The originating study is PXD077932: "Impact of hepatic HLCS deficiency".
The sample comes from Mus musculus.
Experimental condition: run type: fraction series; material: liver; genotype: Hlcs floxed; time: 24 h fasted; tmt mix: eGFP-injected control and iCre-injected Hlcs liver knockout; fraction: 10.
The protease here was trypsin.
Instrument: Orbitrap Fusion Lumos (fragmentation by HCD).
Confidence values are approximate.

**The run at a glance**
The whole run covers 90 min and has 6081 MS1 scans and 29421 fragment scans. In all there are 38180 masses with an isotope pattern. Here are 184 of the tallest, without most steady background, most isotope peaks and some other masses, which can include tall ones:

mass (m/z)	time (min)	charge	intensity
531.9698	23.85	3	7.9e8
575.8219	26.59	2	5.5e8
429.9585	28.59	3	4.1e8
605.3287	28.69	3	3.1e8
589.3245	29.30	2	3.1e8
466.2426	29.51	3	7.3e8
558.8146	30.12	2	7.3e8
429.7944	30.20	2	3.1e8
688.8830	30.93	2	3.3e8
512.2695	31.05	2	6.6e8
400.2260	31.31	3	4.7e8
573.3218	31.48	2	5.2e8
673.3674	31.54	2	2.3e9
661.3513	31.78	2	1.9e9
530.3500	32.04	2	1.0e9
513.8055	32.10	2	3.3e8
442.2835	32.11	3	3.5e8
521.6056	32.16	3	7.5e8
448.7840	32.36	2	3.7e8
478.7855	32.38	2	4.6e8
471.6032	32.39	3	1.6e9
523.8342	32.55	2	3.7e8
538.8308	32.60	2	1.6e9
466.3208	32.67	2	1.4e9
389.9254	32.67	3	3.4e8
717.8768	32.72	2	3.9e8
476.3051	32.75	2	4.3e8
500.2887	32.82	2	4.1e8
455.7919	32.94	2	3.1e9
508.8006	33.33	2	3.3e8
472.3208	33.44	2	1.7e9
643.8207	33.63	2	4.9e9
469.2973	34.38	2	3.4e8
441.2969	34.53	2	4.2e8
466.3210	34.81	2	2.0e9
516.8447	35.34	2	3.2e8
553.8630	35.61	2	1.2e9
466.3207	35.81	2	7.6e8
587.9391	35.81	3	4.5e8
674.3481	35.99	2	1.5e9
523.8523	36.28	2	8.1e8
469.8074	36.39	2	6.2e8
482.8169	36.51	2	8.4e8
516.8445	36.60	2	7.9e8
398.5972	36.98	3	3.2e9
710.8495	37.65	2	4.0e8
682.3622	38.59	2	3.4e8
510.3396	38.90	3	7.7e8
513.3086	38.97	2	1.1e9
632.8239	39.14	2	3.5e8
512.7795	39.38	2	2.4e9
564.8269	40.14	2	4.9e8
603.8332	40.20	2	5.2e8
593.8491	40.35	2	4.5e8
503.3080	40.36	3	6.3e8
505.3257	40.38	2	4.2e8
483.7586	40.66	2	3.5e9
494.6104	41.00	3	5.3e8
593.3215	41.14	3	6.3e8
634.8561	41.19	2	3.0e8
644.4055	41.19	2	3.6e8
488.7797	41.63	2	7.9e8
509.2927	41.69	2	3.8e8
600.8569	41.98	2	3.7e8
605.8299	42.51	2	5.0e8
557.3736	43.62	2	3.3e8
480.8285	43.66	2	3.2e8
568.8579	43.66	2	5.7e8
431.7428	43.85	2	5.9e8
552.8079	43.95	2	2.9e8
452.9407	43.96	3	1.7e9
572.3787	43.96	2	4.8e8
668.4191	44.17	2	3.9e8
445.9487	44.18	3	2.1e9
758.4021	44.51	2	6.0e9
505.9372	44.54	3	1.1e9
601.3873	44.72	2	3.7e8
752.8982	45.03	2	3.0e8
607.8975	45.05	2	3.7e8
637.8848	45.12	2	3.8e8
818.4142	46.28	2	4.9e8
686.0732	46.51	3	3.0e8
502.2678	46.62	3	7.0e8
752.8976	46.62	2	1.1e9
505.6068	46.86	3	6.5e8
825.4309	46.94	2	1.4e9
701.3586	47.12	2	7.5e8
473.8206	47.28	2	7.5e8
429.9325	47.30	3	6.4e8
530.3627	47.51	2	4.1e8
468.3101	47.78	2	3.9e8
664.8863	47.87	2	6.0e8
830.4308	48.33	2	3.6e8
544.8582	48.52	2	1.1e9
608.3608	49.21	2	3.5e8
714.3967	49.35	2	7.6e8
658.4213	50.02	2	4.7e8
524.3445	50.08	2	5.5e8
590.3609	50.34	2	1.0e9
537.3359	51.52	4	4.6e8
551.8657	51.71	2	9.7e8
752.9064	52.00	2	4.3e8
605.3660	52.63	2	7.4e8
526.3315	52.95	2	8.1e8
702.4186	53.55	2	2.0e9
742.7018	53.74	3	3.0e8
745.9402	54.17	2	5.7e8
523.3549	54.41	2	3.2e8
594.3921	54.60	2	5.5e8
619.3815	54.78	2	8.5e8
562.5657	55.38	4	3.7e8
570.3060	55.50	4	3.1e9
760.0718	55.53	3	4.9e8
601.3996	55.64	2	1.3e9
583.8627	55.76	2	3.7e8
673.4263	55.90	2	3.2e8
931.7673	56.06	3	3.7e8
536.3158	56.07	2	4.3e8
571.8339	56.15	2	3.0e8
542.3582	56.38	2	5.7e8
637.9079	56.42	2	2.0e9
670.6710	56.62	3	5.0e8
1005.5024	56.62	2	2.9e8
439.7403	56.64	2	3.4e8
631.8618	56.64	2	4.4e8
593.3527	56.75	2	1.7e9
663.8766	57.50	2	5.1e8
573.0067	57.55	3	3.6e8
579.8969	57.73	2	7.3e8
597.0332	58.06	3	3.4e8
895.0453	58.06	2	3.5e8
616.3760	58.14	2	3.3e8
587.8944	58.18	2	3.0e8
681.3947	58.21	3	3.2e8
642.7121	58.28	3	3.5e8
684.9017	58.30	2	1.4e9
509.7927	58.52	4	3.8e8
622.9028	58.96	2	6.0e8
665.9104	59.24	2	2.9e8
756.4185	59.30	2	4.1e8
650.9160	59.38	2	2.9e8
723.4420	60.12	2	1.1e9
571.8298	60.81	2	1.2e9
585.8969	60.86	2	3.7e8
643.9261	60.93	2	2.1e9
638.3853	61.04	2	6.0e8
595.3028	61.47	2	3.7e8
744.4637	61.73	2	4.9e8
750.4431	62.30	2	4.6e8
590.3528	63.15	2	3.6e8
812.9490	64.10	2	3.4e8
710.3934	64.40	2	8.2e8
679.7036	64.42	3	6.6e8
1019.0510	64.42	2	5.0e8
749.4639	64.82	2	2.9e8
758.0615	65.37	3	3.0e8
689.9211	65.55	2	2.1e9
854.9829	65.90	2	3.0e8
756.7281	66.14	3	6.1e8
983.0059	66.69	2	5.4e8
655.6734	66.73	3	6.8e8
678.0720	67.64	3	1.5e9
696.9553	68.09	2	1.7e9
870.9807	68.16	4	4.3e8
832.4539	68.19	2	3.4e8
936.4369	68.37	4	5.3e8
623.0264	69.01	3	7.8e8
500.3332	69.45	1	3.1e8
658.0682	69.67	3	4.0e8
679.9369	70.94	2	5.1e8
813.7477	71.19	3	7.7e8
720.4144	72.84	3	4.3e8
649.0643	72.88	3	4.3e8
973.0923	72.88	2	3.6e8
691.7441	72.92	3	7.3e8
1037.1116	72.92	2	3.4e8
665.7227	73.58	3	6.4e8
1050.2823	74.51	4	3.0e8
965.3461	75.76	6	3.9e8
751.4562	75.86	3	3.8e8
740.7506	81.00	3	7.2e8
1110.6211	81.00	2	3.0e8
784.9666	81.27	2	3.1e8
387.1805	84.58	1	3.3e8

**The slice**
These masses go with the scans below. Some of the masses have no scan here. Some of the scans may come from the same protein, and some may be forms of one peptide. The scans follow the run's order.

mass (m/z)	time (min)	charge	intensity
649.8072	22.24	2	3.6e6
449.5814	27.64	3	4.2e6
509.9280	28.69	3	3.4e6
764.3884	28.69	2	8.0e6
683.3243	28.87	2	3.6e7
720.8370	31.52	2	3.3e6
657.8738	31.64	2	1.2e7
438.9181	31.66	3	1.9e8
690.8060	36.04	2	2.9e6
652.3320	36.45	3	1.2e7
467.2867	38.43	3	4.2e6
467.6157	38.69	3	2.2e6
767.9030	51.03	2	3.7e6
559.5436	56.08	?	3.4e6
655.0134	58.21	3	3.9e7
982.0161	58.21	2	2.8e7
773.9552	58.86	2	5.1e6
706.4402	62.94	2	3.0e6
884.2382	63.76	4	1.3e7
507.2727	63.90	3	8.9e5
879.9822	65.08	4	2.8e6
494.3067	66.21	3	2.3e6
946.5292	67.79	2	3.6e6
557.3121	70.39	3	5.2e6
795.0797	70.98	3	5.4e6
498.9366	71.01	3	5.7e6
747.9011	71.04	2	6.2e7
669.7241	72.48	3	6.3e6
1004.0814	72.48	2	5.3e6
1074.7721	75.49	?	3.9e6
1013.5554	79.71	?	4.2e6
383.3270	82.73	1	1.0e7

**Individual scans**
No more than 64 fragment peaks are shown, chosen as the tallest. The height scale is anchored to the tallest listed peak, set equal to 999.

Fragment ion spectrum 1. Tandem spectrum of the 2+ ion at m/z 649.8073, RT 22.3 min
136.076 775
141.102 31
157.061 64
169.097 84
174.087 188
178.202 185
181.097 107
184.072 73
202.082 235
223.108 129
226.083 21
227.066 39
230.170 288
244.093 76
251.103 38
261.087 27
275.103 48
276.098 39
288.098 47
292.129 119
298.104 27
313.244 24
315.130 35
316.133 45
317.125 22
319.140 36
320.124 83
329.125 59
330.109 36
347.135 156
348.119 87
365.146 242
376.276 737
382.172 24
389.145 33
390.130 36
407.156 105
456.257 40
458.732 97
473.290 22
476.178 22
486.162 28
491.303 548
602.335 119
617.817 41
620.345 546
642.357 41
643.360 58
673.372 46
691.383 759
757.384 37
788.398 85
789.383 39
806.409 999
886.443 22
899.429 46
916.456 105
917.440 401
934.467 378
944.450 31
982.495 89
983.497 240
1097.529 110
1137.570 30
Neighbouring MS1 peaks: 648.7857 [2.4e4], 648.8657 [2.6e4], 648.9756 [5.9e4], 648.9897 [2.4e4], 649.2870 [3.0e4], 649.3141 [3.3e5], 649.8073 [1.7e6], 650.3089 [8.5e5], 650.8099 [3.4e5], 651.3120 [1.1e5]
Peak assignments:
136.08: Imm-Y
174.09: a2
184.07: b2-H2O
202.08: b2
223.11: int SY-CO
230.17: whole tag
244.09: int QD
251.10: int SY
292.13: int YQ
315.13: int QDA
347.14: b3-H2O
348.12: b3-NH3
365.15: b3
376.28: y1
407.16: int YQD
458.73: y6-H2O++
473.29: y2-H2O
476.18: b4-NH3
491.30: y2
602.34: y3-H2O
620.35: y3
673.37: y4-H2O
691.38: y4
788.40: y5-H2O
789.38: y5-NH3
806.41: y5
916.46: y6-H2O
917.44: y6-NH3
934.47: y6
1097.53: y7
Suggested sequence: NSYQDAEDK(+229.16) (0.99)

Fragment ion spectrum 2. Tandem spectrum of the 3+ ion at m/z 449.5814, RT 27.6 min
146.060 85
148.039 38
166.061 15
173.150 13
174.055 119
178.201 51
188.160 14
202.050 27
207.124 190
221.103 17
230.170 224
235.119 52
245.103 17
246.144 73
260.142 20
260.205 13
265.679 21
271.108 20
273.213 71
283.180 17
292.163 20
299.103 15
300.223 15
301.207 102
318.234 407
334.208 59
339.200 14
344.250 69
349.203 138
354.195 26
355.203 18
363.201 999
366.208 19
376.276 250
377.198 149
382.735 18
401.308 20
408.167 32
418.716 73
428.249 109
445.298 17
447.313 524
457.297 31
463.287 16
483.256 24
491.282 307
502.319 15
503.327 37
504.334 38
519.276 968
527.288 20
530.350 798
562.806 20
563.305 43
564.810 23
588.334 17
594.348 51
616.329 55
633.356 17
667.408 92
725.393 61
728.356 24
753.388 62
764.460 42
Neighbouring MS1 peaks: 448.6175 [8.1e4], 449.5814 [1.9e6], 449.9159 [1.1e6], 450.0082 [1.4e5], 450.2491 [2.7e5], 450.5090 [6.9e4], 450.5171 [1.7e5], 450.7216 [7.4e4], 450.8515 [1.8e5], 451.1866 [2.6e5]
Peak assignments:
230.17: whole tag
273.21: a1
301.21: b1
334.21: y4-CH4SO++
366.21: y4++
376.28: y1
377.20: b4++
428.25: precursor-CH4SO+++
447.31: y2
491.28: a2
519.28: b2
530.35: y3-CH4SO
588.33: a3
594.35: y3
616.33: b3
667.41: y4-CH4SO
725.39: a4
753.39: b4
764.46: y5-CH4SO
Suggested sequence: (+229.16)-AW(+31.99)PHM(+15.99)AK(+229.16) (0.90)

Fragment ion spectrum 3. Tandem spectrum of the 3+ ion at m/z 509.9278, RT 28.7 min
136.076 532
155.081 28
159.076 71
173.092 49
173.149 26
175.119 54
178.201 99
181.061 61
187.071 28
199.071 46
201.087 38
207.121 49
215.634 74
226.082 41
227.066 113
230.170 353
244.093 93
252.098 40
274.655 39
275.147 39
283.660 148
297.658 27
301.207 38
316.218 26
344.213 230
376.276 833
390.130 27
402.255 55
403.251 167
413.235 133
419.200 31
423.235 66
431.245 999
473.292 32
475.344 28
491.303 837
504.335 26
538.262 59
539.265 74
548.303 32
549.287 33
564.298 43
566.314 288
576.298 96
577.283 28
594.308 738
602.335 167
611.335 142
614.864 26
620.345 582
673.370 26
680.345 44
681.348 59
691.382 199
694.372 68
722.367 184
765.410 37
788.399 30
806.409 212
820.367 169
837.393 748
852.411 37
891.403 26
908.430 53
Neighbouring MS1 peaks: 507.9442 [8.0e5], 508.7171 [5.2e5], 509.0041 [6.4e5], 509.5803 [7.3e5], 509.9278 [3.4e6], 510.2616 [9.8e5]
Relative to scan 1, the neutral mass is about 229.16 Da heavier. The peaks in common include that scan's y1, y2, y3, y4 and y5. Moved by the same mass: scan 1's b2 to 431.25, b3 to 594.31.
Peak assignments:
136.08: Imm-Y
159.08: int DA-CO
173.09: int AE-CO
187.07: int DA
201.09: int AE
230.17: whole tag
244.09: int QD
316.22: a1
344.21: b1
376.28: y1
403.25: a2
413.24: b2-H2O
431.25: b2
473.29: y2-H2O
491.30: y2
566.31: a3
576.30: b3-H2O
577.28: b3-NH3
594.31: b3
602.34: y3-H2O
620.35: y3
673.37: y4-H2O
691.38: y4
694.37: a4
722.37: b4
788.40: y5-H2O
806.41: y5
820.37: b5-NH3
837.39: b5
891.40: b6-NH3
908.43: b6
Suggested sequence: (+229.16)-NSYQDAEDK(+229.16) (0.99)

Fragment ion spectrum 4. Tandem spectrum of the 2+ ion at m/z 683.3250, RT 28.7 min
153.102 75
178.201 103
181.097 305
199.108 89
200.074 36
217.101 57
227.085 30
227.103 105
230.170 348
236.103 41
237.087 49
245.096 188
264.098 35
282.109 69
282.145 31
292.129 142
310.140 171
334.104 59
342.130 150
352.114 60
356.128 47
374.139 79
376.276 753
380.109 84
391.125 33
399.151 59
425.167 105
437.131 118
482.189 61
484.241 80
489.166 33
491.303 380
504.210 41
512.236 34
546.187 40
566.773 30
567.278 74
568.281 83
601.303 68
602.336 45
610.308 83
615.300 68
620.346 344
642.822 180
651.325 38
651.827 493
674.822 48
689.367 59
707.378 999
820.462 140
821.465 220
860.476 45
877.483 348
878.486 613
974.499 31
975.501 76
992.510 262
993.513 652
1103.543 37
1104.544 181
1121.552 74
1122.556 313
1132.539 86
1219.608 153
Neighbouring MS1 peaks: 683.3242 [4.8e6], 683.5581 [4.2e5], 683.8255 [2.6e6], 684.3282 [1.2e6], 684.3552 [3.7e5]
Peak assignments:
181.10: b2-CH4SO
199.11: int PE-CO
217.10: a2
227.09: b2-H2O
227.10: int PE
230.17: whole tag
245.10: b2
310.14: b3-CH4SO
342.13: int PED
356.13: b3-H2O
374.14: b3
376.28: y1
399.15: int PEDG
425.17: b4-CH4SO
482.19: b5-CH4SO
489.17: b4
491.30: y2
512.24: int PEDGL
546.19: b5
602.34: y3-H2O
620.35: y3
651.33: precursor-CH4SO++
689.37: y4-H2O
707.38: y4
820.46: y5
877.48: y6
974.50: y7-H2O
992.51: y7
1103.54: y8-H2O
1121.55: y8
Suggested sequence: M(+15.99)PEDGLSEDK(+229.16) (0.98)

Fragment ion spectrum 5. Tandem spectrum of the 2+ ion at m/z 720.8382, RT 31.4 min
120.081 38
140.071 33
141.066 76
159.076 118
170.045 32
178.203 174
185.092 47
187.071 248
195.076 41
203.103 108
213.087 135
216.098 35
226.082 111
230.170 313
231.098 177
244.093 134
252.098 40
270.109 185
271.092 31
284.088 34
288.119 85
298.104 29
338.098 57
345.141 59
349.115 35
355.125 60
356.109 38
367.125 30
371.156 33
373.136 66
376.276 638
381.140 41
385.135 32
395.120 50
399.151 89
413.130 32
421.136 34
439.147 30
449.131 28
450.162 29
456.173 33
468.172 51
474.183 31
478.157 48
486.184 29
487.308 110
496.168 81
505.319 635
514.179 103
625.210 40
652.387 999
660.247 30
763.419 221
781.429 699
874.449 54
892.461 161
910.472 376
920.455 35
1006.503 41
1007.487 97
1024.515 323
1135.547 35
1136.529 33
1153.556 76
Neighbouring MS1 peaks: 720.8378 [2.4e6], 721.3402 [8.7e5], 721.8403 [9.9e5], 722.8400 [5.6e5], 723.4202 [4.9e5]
Peak assignments:
120.08: Imm-F
159.08: a2
187.07: b2
203.10: int ET-CO
213.09: int ET-H2O
216.10: int EN-CO
226.08: int EN-H2O
230.17: whole tag
231.10: int ET
244.09: int EN
270.11: b3-H2O
288.12: b3
345.14: int TEN
355.13: int ENE-H2O
373.14: int ENE
376.28: y1
399.15: b4-H2O
474.18: int ETEN
487.31: y2-H2O
505.32: y2
514.18: b5-NH3
652.39: y3
660.25: b6
763.42: y4-H2O
781.43: y4
892.46: y5-H2O
910.47: y5
1006.50: y6-H2O
1007.49: y6-NH3
1024.52: y6
1135.55: y7-H2O
1136.53: y7-NH3
1153.56: y7
Suggested sequence: GETENEEFEK(+229.16) (0.99)

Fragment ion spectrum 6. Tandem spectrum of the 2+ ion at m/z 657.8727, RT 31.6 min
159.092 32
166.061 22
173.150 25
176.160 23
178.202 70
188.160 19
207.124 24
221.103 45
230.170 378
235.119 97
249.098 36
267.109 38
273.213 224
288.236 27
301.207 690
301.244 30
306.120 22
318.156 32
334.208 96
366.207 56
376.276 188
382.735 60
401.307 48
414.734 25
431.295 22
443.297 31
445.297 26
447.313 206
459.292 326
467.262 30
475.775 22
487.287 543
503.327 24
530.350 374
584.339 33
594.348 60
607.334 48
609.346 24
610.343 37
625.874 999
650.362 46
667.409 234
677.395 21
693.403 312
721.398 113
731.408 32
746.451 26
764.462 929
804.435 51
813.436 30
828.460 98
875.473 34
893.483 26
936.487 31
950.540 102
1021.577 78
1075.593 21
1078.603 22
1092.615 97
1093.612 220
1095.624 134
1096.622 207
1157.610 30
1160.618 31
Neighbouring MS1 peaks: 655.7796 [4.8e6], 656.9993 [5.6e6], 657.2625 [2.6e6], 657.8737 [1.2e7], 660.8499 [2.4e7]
Compared with scan 2, the neutral mass is about 31.99 Da lighter. Shared peaks include scan 2's b1, y1, y2, y3 and y4++. Moved by the same mass: that scan's b2 to 487.29, b3 to 584.34, b4 to 721.40.
Peak assignments:
159.09: Imm-W
230.17: whole tag
273.21: a1
301.21: b1
334.21: y4-CH4SO++
366.21: y4++
376.28: y1
382.74: y5-CH4SO++
414.73: y5++
447.31: y2
459.29: a2
487.29: b2
530.35: y3-CH4SO
584.34: b3
594.35: y3
625.87: precursor-CH4SO++
667.41: y4-CH4SO
693.40: a4
721.40: b4
731.41: y4
764.46: y5-CH4SO
804.44: b5-CH4SO
828.46: y5
875.47: b6-CH4SO
950.54: y6-CH4SO
Suggested sequence: (+229.16)-AWPHM(+15.99)AK(+229.16) (0.99)

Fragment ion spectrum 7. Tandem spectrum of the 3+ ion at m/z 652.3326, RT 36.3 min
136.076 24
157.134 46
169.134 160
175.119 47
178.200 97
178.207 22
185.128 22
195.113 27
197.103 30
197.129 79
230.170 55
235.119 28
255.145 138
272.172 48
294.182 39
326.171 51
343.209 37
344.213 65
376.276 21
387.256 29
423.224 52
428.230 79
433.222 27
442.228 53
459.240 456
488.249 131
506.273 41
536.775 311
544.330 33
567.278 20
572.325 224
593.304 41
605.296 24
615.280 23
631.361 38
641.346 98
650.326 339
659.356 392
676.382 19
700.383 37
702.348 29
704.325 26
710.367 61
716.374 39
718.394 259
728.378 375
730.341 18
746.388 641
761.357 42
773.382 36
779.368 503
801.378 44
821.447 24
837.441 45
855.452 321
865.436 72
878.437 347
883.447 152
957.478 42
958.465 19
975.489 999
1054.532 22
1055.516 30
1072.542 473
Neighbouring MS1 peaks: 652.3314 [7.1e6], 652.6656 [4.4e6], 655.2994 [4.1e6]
Peak assignments:
136.08: Imm-Y
169.13: int PV-CO
175.12: y1
195.11: int PP
197.13: int PV
230.17: whole tag
235.12: int HP
255.15: y2-NH3
272.17: y2
294.18: int PPV
326.17: int PVE
343.21: y3
344.21: b1
423.22: int PPVE
433.22: b6-H2O++
442.23: b6++
459.24: b2
488.25: y9++
506.27: y4
536.78: y10++
544.33: a3
567.28: int PPVEGS
572.33: b3
593.30: y5
631.36: a4
641.35: b4-H2O
650.33: y6
659.36: b4
718.39: a5
728.38: b5-H2O
746.39: b5
761.36: y7-H2O
779.37: y7
855.45: a6
865.44: b6-H2O
878.44: y8
883.45: b6
957.48: y9-H2O
958.47: y9-NH3
975.49: y9
1054.53: y10-H2O
1055.52: y10-NH3
1072.54: y10
Suggested sequence: (+229.16)-NDISSHPPVEGSYAPR (0.99)

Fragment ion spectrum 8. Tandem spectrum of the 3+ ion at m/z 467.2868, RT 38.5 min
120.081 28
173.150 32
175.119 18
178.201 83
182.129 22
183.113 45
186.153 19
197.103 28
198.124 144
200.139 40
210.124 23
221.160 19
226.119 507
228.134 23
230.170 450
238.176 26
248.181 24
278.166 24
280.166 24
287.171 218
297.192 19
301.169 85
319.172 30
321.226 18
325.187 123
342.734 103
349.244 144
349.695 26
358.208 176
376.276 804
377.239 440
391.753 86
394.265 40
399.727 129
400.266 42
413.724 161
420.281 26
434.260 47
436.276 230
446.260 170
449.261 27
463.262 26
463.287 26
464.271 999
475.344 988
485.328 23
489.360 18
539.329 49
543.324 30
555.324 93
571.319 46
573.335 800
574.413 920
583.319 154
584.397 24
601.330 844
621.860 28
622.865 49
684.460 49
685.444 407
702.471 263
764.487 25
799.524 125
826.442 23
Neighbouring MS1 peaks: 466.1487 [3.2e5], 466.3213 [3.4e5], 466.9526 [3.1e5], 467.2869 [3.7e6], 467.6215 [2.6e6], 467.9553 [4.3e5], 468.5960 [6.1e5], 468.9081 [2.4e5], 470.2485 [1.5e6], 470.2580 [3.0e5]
Peak assignments:
120.08: Imm-F
198.12: int PQ-CO
200.14: int QV-CO
226.12: int PQ
228.13: int QV
230.17: whole tag
238.18: y2++
301.17: b3++
325.19: int PQV
349.24: a1
349.70: b4++
376.28: y1
377.24: b1
391.75: y5-NH3++
400.27: y5++
413.72: b5++
436.28: a2
446.26: b2-H2O
463.26: b6++
464.27: b2
475.34: y2
573.34: a3
574.41: y3
583.32: b3-H2O
601.33: b3
684.46: y4-H2O
685.44: y4-NH3
702.47: y4
799.52: y5
826.44: b5
Suggested sequence: (+229.16)-FSHPQVVK(+229.16) (0.99)

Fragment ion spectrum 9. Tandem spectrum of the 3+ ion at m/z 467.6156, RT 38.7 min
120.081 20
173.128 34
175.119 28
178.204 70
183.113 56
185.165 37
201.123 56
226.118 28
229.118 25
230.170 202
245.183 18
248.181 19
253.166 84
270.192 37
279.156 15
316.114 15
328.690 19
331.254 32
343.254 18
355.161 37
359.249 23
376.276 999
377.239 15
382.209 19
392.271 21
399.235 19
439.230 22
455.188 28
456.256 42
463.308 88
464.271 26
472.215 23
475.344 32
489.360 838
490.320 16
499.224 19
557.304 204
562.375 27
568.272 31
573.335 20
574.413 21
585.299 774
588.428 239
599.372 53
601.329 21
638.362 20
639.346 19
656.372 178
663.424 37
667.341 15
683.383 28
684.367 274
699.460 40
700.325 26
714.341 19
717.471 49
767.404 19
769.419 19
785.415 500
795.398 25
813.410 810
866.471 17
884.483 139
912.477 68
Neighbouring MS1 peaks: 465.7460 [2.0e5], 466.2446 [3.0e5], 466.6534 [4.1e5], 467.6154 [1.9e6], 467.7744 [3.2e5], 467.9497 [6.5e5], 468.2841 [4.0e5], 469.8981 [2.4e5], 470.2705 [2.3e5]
Peak assignments:
201.12: int EV-CO
229.12: int EV
230.17: whole tag
245.18: y2++
253.17: b2-NH3
270.19: b2
316.11: int EGE
359.25: y1-NH3
376.28: y1
382.21: b3-NH3
399.24: b3
439.23: b4-NH3
456.26: b4
472.22: int REGE
489.36: y2
557.30: a5
568.27: b5-NH3
585.30: b5
588.43: y3
656.37: a6
667.34: b6-NH3
684.37: b6
699.46: y4-H2O
717.47: y4
785.42: a7
795.40: b7-H2O
813.41: b7
884.48: a8
912.48: b8
Suggested sequence: IREGEVEVLK(+229.16) (0.99)

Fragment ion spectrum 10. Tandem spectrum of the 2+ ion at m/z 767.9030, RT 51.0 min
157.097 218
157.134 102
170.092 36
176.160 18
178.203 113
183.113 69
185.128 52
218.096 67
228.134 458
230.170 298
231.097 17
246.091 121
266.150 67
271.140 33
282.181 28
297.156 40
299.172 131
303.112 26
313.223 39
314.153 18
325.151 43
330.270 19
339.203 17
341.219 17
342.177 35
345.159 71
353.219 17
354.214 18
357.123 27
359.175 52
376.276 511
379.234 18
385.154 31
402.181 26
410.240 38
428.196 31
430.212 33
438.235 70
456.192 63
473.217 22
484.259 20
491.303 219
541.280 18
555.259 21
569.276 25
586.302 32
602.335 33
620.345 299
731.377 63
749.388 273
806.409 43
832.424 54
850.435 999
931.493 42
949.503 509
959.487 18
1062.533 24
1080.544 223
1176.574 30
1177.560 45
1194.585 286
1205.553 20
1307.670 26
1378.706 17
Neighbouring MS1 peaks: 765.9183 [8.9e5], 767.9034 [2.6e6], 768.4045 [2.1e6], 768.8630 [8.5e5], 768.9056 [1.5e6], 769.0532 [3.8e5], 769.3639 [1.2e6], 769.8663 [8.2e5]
Peak assignments:
157.10: b2
157.13: int AI-CO
185.13: int AI
218.10: int NM-CO
228.13: b3
230.17: whole tag
231.10: int TE
246.09: int NM
299.17: int AIN
313.22: a4
341.22: b4
345.16: int NMV
359.18: int INM
376.28: y1
430.21: int AINM
438.24: b5-NH3
491.30: y2
569.28: b6-NH3
586.30: b6
602.34: y3-H2O
620.35: y3
731.38: y4-H2O
749.39: y4
832.42: y5-H2O
850.44: y5
931.49: y6-H2O
949.50: y6
1062.53: y7-H2O
1080.54: y7
1176.57: y8-H2O
1177.56: y8-NH3
1194.59: y8
1307.67: y9
1378.71: y10
Suggested sequence: GVAINMVTEEDK(+229.16) (0.99)

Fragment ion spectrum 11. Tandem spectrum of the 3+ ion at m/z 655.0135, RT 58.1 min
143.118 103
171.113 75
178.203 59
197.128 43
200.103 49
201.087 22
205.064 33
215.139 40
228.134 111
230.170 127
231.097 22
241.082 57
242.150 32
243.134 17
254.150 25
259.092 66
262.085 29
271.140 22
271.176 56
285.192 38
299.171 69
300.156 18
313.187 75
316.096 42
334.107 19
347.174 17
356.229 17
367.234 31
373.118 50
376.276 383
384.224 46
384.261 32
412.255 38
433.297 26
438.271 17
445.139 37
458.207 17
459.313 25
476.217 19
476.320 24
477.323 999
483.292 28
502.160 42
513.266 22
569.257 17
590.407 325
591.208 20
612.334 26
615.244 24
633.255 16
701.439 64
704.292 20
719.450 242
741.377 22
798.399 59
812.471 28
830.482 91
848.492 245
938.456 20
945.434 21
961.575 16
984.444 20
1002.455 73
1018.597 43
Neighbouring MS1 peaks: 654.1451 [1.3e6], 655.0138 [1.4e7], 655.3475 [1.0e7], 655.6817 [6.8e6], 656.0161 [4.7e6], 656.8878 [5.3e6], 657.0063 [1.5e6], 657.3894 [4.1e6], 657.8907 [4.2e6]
Peak assignments:
143.12: a2
171.11: b2
197.13: int IT-H2O
200.10: int AGA
201.09: int AE
205.06: int GM(+15.99)
215.14: int IT
228.13: b3
230.17: whole tag
231.10: int EE-CO
241.08: int EE-H2O
242.15: int GAL
243.13: int LE
259.09: int EE
262.09: int GM(+15.99)G
271.18: a4
299.17: b4
300.16: int GLE
313.19: int AGAL
316.10: int EGM(+15.99)-H2O
334.11: int EGM(+15.99)
376.28: y1
384.26: a5
412.26: b5
459.31: y2-H2O
477.32: y2
483.29: b6
590.41: y3
612.33: b7
701.44: y4-H2O
719.45: y4
741.38: b8
798.40: b9
830.48: y5-H2O
848.49: y5
938.46: b11-CH4SO
945.43: b10
961.58: y6
984.44: b11-H2O
1002.46: b11
1018.60: y7
Suggested sequence: VAGALAEEGM(+15.99)GLEEITK(+229.16) (0.99)

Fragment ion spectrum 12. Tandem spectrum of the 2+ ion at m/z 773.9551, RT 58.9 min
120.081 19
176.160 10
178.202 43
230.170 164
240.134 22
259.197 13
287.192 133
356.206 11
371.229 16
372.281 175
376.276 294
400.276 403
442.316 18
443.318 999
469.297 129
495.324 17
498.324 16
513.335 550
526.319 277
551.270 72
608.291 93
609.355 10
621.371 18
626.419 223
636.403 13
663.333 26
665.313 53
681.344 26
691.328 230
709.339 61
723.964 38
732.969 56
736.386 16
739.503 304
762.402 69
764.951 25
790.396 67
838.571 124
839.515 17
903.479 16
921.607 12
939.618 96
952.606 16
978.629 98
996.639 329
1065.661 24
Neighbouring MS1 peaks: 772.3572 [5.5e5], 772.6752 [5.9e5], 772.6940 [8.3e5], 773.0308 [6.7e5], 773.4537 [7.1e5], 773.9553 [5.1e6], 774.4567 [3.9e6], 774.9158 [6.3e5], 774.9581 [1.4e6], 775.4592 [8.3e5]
Peak assignments:
230.17: whole tag
259.20: a1
287.19: b1
371.23: int GTVL
372.28: a2
376.28: y1
400.28: b2
495.32: y2-H2O
513.34: y2
551.27: b3
608.29: b4
626.42: y3
681.34: a5
691.33: b5-H2O
709.34: b5
739.50: y4
764.95: precursor-H2O++
790.40: b6-H2O
838.57: y5
903.48: b7-H2O
921.61: y6-H2O
939.62: y6
978.63: y7-H2O
996.64: y7
Suggested sequence: (+229.16)-GLC(+47.98)GTVLIHK(+229.16) (0.90)

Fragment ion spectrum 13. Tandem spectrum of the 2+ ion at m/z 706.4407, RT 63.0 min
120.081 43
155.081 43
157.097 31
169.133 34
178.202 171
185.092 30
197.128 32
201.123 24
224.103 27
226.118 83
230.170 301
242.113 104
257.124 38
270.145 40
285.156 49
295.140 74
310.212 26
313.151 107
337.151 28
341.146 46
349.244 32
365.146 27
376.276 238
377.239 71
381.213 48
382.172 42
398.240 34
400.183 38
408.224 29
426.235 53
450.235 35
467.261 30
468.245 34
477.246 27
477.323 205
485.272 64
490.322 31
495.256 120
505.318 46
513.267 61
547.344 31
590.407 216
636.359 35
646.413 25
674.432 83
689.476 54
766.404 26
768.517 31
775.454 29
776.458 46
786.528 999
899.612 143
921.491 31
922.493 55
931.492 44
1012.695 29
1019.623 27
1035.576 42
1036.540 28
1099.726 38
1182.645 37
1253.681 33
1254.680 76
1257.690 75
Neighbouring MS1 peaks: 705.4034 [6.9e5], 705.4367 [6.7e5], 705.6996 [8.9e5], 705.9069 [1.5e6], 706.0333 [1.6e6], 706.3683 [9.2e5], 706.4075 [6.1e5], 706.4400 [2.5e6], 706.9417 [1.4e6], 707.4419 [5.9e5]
Peak assignments:
155.08: int PG
157.10: a2
169.13: int PV-CO
185.09: b2
197.13: int PV
201.12: int SL
224.10: b3-H2O
226.12: int PGA
230.17: whole tag
242.11: b3
285.16: a4
295.14: b4-H2O
310.21: int LPV
313.15: b4
376.28: y1
382.17: b5-H2O
400.18: b5
426.24: int PGASL
477.32: y2
485.27: a6
495.26: b6-H2O
513.27: b6
590.41: y3
689.48: y4
768.52: y5-H2O
786.53: y5
899.61: y6
1012.70: y7
1099.73: y8
Suggested sequence: SPGASLLPVLTK(+229.16) (0.99)

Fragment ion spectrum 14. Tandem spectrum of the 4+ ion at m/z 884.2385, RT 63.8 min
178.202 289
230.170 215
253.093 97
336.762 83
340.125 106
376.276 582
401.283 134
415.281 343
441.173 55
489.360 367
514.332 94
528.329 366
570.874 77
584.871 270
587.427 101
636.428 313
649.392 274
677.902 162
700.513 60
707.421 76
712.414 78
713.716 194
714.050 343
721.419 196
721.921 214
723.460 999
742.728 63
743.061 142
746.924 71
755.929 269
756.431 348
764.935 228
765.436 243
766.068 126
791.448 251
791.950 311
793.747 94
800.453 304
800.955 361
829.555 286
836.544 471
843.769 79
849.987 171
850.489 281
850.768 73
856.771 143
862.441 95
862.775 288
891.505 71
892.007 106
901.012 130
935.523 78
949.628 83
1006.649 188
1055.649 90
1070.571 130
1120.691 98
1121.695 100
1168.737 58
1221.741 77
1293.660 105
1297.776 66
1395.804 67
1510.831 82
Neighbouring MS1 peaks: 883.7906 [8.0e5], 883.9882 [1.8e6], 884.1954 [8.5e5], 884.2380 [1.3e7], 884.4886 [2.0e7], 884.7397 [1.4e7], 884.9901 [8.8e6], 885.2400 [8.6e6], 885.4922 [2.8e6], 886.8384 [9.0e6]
Peak assignments:
230.17: whole tag
253.09: int HD
340.13: int SHD
376.28: y1
415.28: b3++
441.17: int TSHD
489.36: y2
528.33: b5++
584.87: b6++
587.43: b1
636.43: y3
649.39: b7++
677.90: b8++
700.51: b2
712.41: b9-H2O++
713.72: b16+++
714.05: b16+++ M+1
721.42: b9++
721.92: b9++ M+1
723.46: y4
742.73: b17+++
743.06: b17+++ M+1
764.94: b10++
765.44: b10++ M+1
791.45: b11-H2O++
791.95: b11-H2O++ M+1
800.45: b11++
800.96: b11++ M+1
829.56: b3
836.54: y5
849.99: b12++
850.49: b12++ M+1
862.44: b21+++
891.51: b13-H2O++
892.01: b13-H2O++ M+1
935.52: b14-NH3++
949.63: y6
1006.65: y7
1055.65: b5
1120.69: y8
1121.70: y8 M+1
1168.74: b6
1221.74: y9
1297.78: b7
1395.80: y11
1510.83: y12
Suggested sequence: (+229.16)-K(+229.16)IEPELEGSSAVTSHDSSTNGLISFIK(+229.16) (0.99)

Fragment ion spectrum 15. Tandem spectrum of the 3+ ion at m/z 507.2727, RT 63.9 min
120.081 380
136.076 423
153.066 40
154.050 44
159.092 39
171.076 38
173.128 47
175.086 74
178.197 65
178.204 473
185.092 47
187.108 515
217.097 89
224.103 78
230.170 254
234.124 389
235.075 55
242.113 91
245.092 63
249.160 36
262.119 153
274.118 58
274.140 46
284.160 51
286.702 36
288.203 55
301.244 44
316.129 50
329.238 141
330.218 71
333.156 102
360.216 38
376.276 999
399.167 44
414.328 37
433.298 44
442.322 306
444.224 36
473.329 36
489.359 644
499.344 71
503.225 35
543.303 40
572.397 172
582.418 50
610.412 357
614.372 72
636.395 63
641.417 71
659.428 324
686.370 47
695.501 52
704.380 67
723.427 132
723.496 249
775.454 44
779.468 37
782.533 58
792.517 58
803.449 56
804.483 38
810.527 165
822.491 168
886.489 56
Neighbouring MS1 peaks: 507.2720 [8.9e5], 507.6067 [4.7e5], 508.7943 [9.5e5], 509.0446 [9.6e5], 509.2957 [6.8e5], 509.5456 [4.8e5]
Peak assignments:
120.08: Imm-F
136.08: Imm-Y
230.17: whole tag
234.12: a2
235.08: int SM(+15.99)
245.09: b2-NH3
262.12: b2
316.13: b3-NH3
333.16: b3
376.28: y1
489.36: y2
503.23: b5-H2O
572.40: y3-CH4SO
636.40: y3
659.43: y4-CH4SO
723.43: y4
822.49: y5-CH4SO
886.49: y5
Suggested sequence: NFATSLYSM(+15.99)IK(+229.16) (0.99)

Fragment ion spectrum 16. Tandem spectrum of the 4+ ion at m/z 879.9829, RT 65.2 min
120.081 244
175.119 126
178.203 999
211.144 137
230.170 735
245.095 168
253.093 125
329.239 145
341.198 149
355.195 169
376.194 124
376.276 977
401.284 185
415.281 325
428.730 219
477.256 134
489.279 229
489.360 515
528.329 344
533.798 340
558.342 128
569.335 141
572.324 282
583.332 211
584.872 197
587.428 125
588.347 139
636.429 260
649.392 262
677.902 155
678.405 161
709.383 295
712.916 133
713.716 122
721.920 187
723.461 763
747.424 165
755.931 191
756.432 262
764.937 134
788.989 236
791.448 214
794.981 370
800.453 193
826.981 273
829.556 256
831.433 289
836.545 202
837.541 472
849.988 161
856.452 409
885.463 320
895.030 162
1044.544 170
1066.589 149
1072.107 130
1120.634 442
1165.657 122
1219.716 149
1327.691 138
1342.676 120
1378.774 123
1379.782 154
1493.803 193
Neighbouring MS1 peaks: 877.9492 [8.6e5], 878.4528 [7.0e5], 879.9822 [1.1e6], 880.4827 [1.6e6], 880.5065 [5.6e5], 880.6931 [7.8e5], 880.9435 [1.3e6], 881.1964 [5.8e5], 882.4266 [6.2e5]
Compared with scan 14, this peptide measures about 17.02 Da lighter. The peaks in common include scan 14's b11++, b12++, b16+++, y1, y2, y3, y4 and y5. Shifted by that mass: that scan's y11 to 1378.77, y12 to 1493.80.
Peak assignments:
120.08: Imm-F
230.17: whole tag
376.28: y1
415.28: b3++
489.36: y2
528.33: b5++
584.87: b6++
587.43: b1
636.43: y3
649.39: b7++
677.90: b8++
678.41: b8++ M+1
713.72: b16+++
723.46: y4
755.93: b10-H2O++
756.43: b10-H2O++ M+1
764.94: b10++
791.45: b11-H2O++
800.45: b11++
829.56: b3
836.55: y5
849.99: b12++
1378.77: y11
1379.78: y11 M+1
1493.80: y12
Suggested sequence: (+229.16)-K(+229.16)IEPELEGSSAVTSHDSSTN(-17.03)GLISFIK(+229.16) (0.65)

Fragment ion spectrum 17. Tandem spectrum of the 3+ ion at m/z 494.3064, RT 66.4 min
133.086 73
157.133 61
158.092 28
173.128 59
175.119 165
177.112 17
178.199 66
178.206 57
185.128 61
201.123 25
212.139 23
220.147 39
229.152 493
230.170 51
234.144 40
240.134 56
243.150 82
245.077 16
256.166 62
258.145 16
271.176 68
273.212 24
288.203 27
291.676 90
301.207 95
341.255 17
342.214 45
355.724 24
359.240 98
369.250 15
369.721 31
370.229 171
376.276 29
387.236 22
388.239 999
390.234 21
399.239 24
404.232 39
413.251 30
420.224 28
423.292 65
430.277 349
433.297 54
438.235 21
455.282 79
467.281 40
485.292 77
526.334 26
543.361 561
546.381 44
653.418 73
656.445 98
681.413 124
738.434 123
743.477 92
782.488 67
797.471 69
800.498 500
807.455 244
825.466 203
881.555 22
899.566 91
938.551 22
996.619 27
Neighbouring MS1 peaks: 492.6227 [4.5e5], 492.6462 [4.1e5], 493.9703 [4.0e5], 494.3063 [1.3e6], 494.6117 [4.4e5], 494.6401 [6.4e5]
Peak assignments:
157.13: int LA-CO
158.09: y1-NH3
173.13: int SI-CO
175.12: y1
185.13: int LA
201.12: int SI
230.17: whole tag
240.13: int GSI-H2O
256.17: int LAA
258.15: int GSI
271.18: y2-NH3
273.21: a1
288.20: y2
301.21: b1
342.21: y3-NH3
359.24: y3
369.25: int ILAA
370.23: b2-H2O
388.24: b2
413.25: y4-NH3
430.28: y4
438.24: int PPVGS
467.28: b3-H2O
485.29: b3
526.33: y5-NH3
543.36: y5
653.42: a5
656.45: y6
681.41: b5
738.43: b6
743.48: y7
782.49: y8-H2O
797.47: a7
800.50: y8
807.46: b7-H2O
825.47: b7
881.56: y9-H2O
899.57: y9
938.55: b8
996.62: y10
Suggested sequence: (+229.16)-ASPPVGSILAAIR (0.99)

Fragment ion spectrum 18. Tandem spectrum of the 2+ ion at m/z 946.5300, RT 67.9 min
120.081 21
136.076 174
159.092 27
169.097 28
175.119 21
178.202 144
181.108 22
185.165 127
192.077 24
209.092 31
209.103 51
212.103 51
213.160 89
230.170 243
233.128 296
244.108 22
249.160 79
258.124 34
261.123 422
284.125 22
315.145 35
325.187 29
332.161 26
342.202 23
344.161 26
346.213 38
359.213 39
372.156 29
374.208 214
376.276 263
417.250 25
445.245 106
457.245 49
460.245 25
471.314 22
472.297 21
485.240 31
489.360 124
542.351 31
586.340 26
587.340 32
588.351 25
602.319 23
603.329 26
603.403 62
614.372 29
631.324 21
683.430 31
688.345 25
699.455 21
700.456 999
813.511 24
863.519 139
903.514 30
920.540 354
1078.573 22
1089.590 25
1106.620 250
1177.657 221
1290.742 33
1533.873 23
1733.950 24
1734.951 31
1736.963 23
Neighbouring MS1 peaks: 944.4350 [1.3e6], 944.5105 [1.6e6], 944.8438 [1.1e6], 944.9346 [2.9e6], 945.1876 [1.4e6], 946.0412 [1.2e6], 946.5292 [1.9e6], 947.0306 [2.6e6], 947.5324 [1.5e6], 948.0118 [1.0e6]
Peak assignments:
136.08: Imm-Y
159.09: Imm-W
185.17: a2
212.10: int PN
213.16: b2
230.17: whole tag
233.13: int PY-CO
244.11: int WG
258.12: int AW
261.12: int PY
315.15: int AWG
325.19: int PNL
342.20: b3
374.21: int PYI
376.28: y1
445.25: int PYIA
489.36: y2
602.32: b5
603.40: y3
631.32: int PYIAW
683.43: y4-NH3
688.35: int PYIAWG
700.46: y4
863.52: y5
903.51: y6-NH3
920.54: y6
1089.59: y7-NH3
1106.62: y7
1177.66: y8
1290.74: y9
Suggested sequence: IVEPYIAWGYPNLK(+229.16) (0.99)

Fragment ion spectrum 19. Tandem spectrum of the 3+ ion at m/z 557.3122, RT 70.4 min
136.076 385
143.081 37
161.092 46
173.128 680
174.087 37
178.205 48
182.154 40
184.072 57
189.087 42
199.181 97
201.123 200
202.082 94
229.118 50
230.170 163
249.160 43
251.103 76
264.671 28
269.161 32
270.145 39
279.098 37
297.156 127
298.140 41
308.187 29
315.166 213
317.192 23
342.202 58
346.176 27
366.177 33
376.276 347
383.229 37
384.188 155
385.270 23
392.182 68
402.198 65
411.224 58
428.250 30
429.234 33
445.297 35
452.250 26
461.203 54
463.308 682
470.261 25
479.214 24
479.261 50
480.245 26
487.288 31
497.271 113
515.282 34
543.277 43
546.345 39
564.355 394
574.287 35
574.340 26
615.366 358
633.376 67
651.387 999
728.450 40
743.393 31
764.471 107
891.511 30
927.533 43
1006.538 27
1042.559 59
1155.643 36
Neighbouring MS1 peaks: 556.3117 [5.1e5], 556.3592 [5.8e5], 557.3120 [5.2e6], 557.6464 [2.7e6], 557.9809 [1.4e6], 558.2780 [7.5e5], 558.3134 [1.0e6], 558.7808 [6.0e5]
Peak assignments:
136.08: Imm-Y
161.09: int ST-CO
173.13: a2
174.09: int NS-CO
184.07: int NS-H2O
189.09: int ST
201.12: b2
202.08: int NS
229.12: int LD
230.17: whole tag
251.10: int DY-CO
279.10: int DY
297.16: b3-H2O
298.14: b3-NH3
315.17: b3
317.19: y4-H2O++
342.20: int ILD
376.28: y1
384.19: b4-H2O
392.18: int LDY
402.20: b4
428.25: int INSI
429.23: int SILD
445.30: y2-H2O
463.31: y2
479.21: int DYIS
487.29: a5
497.27: b5-H2O
515.28: b5
546.35: y3-H2O
564.36: y3
633.38: y4-H2O
651.39: y4
743.39: b7
764.47: y5
927.53: y6
1042.56: y7
1155.64: y8
Suggested sequence: SINSILDYISTSK(+229.16) (0.99)

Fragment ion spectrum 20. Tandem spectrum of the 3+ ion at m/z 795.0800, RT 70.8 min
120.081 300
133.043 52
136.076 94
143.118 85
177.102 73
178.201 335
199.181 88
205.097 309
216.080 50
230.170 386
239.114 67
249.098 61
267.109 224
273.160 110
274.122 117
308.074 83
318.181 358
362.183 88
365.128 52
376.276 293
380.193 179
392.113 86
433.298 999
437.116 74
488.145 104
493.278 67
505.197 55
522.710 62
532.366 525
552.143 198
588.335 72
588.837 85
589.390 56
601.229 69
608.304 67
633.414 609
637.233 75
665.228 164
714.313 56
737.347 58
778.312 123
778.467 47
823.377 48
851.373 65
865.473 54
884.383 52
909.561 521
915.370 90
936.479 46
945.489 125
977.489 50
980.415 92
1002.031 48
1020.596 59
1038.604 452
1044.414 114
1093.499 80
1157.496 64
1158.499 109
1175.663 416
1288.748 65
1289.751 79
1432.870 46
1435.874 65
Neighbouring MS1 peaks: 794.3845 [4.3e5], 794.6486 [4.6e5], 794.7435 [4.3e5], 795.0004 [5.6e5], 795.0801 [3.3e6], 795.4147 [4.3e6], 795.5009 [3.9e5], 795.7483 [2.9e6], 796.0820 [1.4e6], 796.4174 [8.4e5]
Peak assignments:
120.08: Imm-F
133.04: Imm-C(cam)
136.08: Imm-Y
177.10: a2
205.10: b2
230.17: whole tag
239.11: int HE-CO
249.10: int HE-H2O
267.11: int HE
274.12: int IC(+57.02)
308.07: int C(+57.02)M(+15.99)
318.18: b3
362.18: int IHE-H2O
376.28: y1
380.19: int IHE
392.11: int M(+15.99)ED
433.30: y2
437.12: int C(+57.02)M(+15.99)E
493.28: int LIHE
505.20: int M(+15.99)EDL
532.37: y3
552.14: int C(+57.02)M(+15.99)ED
588.34: y8++
588.84: y8++ M+1
633.41: y4
778.47: y5-H2O
909.56: y6
1020.60: y7-H2O
1038.60: y7
1175.66: y8
1288.75: y9
1289.75: y9 M+1
Suggested sequence: FGIIC(+57.02)M(+15.99)EDLIHEIYTVGK(+229.16) (0.99)

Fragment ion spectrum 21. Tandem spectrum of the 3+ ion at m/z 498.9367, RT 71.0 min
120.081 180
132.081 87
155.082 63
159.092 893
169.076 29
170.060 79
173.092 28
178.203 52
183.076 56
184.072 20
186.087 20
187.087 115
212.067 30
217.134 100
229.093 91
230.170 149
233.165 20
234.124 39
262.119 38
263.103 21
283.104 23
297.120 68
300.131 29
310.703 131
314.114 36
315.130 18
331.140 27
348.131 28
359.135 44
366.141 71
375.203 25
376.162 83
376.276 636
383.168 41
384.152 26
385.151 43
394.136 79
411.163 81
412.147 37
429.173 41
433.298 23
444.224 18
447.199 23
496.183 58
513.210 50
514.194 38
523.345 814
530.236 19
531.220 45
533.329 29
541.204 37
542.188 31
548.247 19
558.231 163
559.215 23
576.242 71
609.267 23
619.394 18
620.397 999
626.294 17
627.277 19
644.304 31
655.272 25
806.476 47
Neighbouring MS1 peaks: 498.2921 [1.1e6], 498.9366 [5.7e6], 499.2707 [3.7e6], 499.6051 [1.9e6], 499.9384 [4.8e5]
Peak assignments:
120.08: Imm-F
159.09: Imm-W
173.09: a2
183.08: b2-H2O
186.09: int AN
229.09: int NN
230.17: whole tag
234.12: int NF-CO
262.12: int NF
297.12: b3-H2O
300.13: int ANN
310.70: y3++
315.13: b3
375.20: int NFL
376.16: int NNF
376.28: y1
411.16: b4-H2O
412.15: b4-NH3
429.17: b4
447.20: int ANNF
523.35: y2
548.25: a5
558.23: b5-H2O
559.22: b5-NH3
576.24: b5
620.40: y3
806.48: y4
Suggested sequence: EANNFLWPFK(+229.16) (0.99)

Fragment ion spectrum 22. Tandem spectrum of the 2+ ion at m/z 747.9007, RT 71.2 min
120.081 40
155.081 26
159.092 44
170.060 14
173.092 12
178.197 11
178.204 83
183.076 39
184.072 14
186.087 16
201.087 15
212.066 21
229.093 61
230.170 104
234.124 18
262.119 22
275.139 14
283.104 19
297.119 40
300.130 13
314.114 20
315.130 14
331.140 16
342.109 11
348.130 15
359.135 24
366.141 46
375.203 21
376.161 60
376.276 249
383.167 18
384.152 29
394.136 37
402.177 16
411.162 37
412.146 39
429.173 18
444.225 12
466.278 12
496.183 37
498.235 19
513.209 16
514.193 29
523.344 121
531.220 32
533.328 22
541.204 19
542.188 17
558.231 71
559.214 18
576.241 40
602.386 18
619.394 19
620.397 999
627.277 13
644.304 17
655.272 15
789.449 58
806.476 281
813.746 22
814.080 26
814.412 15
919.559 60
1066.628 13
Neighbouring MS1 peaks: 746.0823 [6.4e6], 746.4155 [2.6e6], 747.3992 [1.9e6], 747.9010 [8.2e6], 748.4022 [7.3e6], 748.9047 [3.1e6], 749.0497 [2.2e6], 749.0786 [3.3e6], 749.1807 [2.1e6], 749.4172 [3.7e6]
The same neutral mass as scan 21, at another charge and at about the same time. Shared peaks include scan 21's b3, b4, b5, y1, y2, y3 and y4.
Peak assignments:
120.08: Imm-F
159.09: Imm-W
173.09: a2
183.08: b2-H2O
186.09: int AN
201.09: b2
229.09: int NN
230.17: whole tag
234.12: int NF-CO
262.12: int NF
297.12: b3-H2O
300.13: int ANN
315.13: b3
375.20: int NFL
376.16: int NNF
376.28: y1
411.16: b4-H2O
412.15: b4-NH3
429.17: b4
523.34: y2
558.23: b5-H2O
559.21: b5-NH3
576.24: b5
602.39: y3-H2O
620.40: y3
789.45: y4-NH3
806.48: y4
919.56: y5
1066.63: y6
Suggested sequence: EANNFLWPFK(+229.16) (0.99)

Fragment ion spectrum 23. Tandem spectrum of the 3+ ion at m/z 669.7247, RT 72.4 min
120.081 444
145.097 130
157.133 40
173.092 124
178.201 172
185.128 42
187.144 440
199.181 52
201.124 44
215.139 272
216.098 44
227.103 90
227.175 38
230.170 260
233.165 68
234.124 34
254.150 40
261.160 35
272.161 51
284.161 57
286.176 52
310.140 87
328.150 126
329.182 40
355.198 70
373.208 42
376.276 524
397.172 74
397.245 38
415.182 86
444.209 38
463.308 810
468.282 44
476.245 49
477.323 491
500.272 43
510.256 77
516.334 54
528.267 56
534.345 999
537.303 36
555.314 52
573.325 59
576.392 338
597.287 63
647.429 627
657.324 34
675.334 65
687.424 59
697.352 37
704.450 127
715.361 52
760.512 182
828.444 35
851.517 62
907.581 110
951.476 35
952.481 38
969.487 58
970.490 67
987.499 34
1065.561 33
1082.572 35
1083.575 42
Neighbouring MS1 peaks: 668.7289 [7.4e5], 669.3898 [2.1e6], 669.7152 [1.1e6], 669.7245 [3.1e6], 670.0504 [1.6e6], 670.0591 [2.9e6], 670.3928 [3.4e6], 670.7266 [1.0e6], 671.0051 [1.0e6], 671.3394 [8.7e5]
Peak assignments:
120.08: Imm-F
157.13: int LA-CO
185.13: int LA
187.14: a2
199.18: int II-CO
201.12: int SL
215.14: b2
227.10: int PE
227.18: int II
230.17: whole tag
233.17: int LF-CO
254.15: int LAS-H2O
261.16: int LF
272.16: int LAS
286.18: b3
310.14: int PET-H2O
328.15: int PET
355.20: b4-H2O
373.21: b4
376.28: y1
415.18: int SPET
463.31: y2
468.28: b5-H2O
516.33: y3-H2O
528.27: int PETSL
534.35: y3
555.31: b6-H2O
573.33: b6
647.43: y4
675.33: int PETSLF
760.51: y5
907.58: y6
969.49: b10-H2O
970.49: b10-H2O M+1
987.50: b10
1082.57: b11-H2O
1083.58: b11-H2O M+1
Suggested sequence: TLASLSPETSLFIIASK(+229.16) (0.99)

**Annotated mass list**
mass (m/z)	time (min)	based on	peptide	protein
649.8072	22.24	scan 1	NSYQDAEDK(+229.16)	Cald1
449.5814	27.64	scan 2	(+229.16)-AW(+31.99)PHM(+15.99)AK(+229.16)	Tkfc
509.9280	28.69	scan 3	(+229.16)-NSYQDAEDK(+229.16)	Cald1
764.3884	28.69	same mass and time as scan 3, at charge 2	(+229.16)-NSYQDAEDK(+229.16)	Cald1
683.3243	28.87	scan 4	M(+15.99)PEDGLSEDK(+229.16)	Cald1
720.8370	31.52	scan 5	GETENEEFEK(+229.16)	Cald1
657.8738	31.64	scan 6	(+229.16)-AWPHM(+15.99)AK(+229.16)	Tkfc
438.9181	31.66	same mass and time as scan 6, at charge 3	(+229.16)-AWPHM(+15.99)AK(+229.16)	Tkfc
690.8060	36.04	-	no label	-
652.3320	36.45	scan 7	(+229.16)-NDISSHPPVEGSYAPR	Snd1
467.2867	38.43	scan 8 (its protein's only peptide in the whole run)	(+229.16)-FSHPQVVK(+229.16)	Gpihbp1 (rests on one peptide)
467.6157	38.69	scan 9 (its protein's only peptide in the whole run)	IREGEVEVLK(+229.16)	Cavin1 (rests on one peptide)
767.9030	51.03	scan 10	GVAINMVTEEDK(+229.16)	Eif4a1
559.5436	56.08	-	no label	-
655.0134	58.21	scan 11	VAGALAEEGM(+15.99)GLEEITK(+229.16)	Tkfc
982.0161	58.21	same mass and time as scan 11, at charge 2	VAGALAEEGM(+15.99)GLEEITK(+229.16)	Tkfc
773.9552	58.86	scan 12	(+229.16)-GLC(+47.98)GTVLIHK(+229.16)	Tkfc
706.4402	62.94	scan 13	SPGASLLPVLTK(+229.16)	Tkfc
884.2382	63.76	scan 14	(+229.16)-K(+229.16)IEPELEGSSAVTSHDSSTNGLISFIK(+229.16)	Gpi
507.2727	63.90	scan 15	NFATSLYSM(+15.99)IK(+229.16)	Anxa5
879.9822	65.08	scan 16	(+229.16)-K(+229.16)IEPELEGSSAVTSHDSSTN(-17.03)GLISFIK(+229.16) (uncertain)	Gpi, if the peptide is right
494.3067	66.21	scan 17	(+229.16)-ASPPVGSILAAIR	Tkfc
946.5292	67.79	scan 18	IVEPYIAWGYPNLK(+229.16)	Rpl7
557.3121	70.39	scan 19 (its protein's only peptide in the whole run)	SINSILDYISTSK(+229.16)	Cops2 (rests on one peptide)
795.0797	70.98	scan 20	FGIIC(+57.02)M(+15.99)EDLIHEIYTVGK(+229.16)	Rpl7
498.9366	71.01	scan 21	EANNFLWPFK(+229.16)	Rpl7
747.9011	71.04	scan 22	EANNFLWPFK(+229.16)	Rpl7
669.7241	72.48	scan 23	TLASLSPETSLFIIASK(+229.16)	Gpi
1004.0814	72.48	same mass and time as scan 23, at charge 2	TLASLSPETSLFIIASK(+229.16)	Gpi
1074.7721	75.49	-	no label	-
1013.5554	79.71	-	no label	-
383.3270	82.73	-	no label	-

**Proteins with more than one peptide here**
- Scans 1, 3, 4 and 5: 3 peptides of Caldesmon 1 (Cald1, E9QA16). These scans cover residues 175-183, 288-297 and 366-375 of its 536 residues.
- Scans 2, 6, 11, 12, 13 and 17: 5 peptides of Triokinase/FMN cyclase (Tkfc, Q8VC30). These scans cover residues 82-94, 153-179, 335-341 and 511-522 of its 578 residues.
- Scans 14 and 23: 2 peptides of Glucose-6-phosphate isomerase (Gpi, P06745). These scans cover residues 195-211 and 524-550 of its 558 residues. Scan 16 may belong here too.
- Scans 18, 20, 21 and 22: 3 peptides of Large ribosomal subunit protein uL30 (Rpl7, P14148). These scans cover residues 157-170, 204-221 and 225-234 of its 270 residues.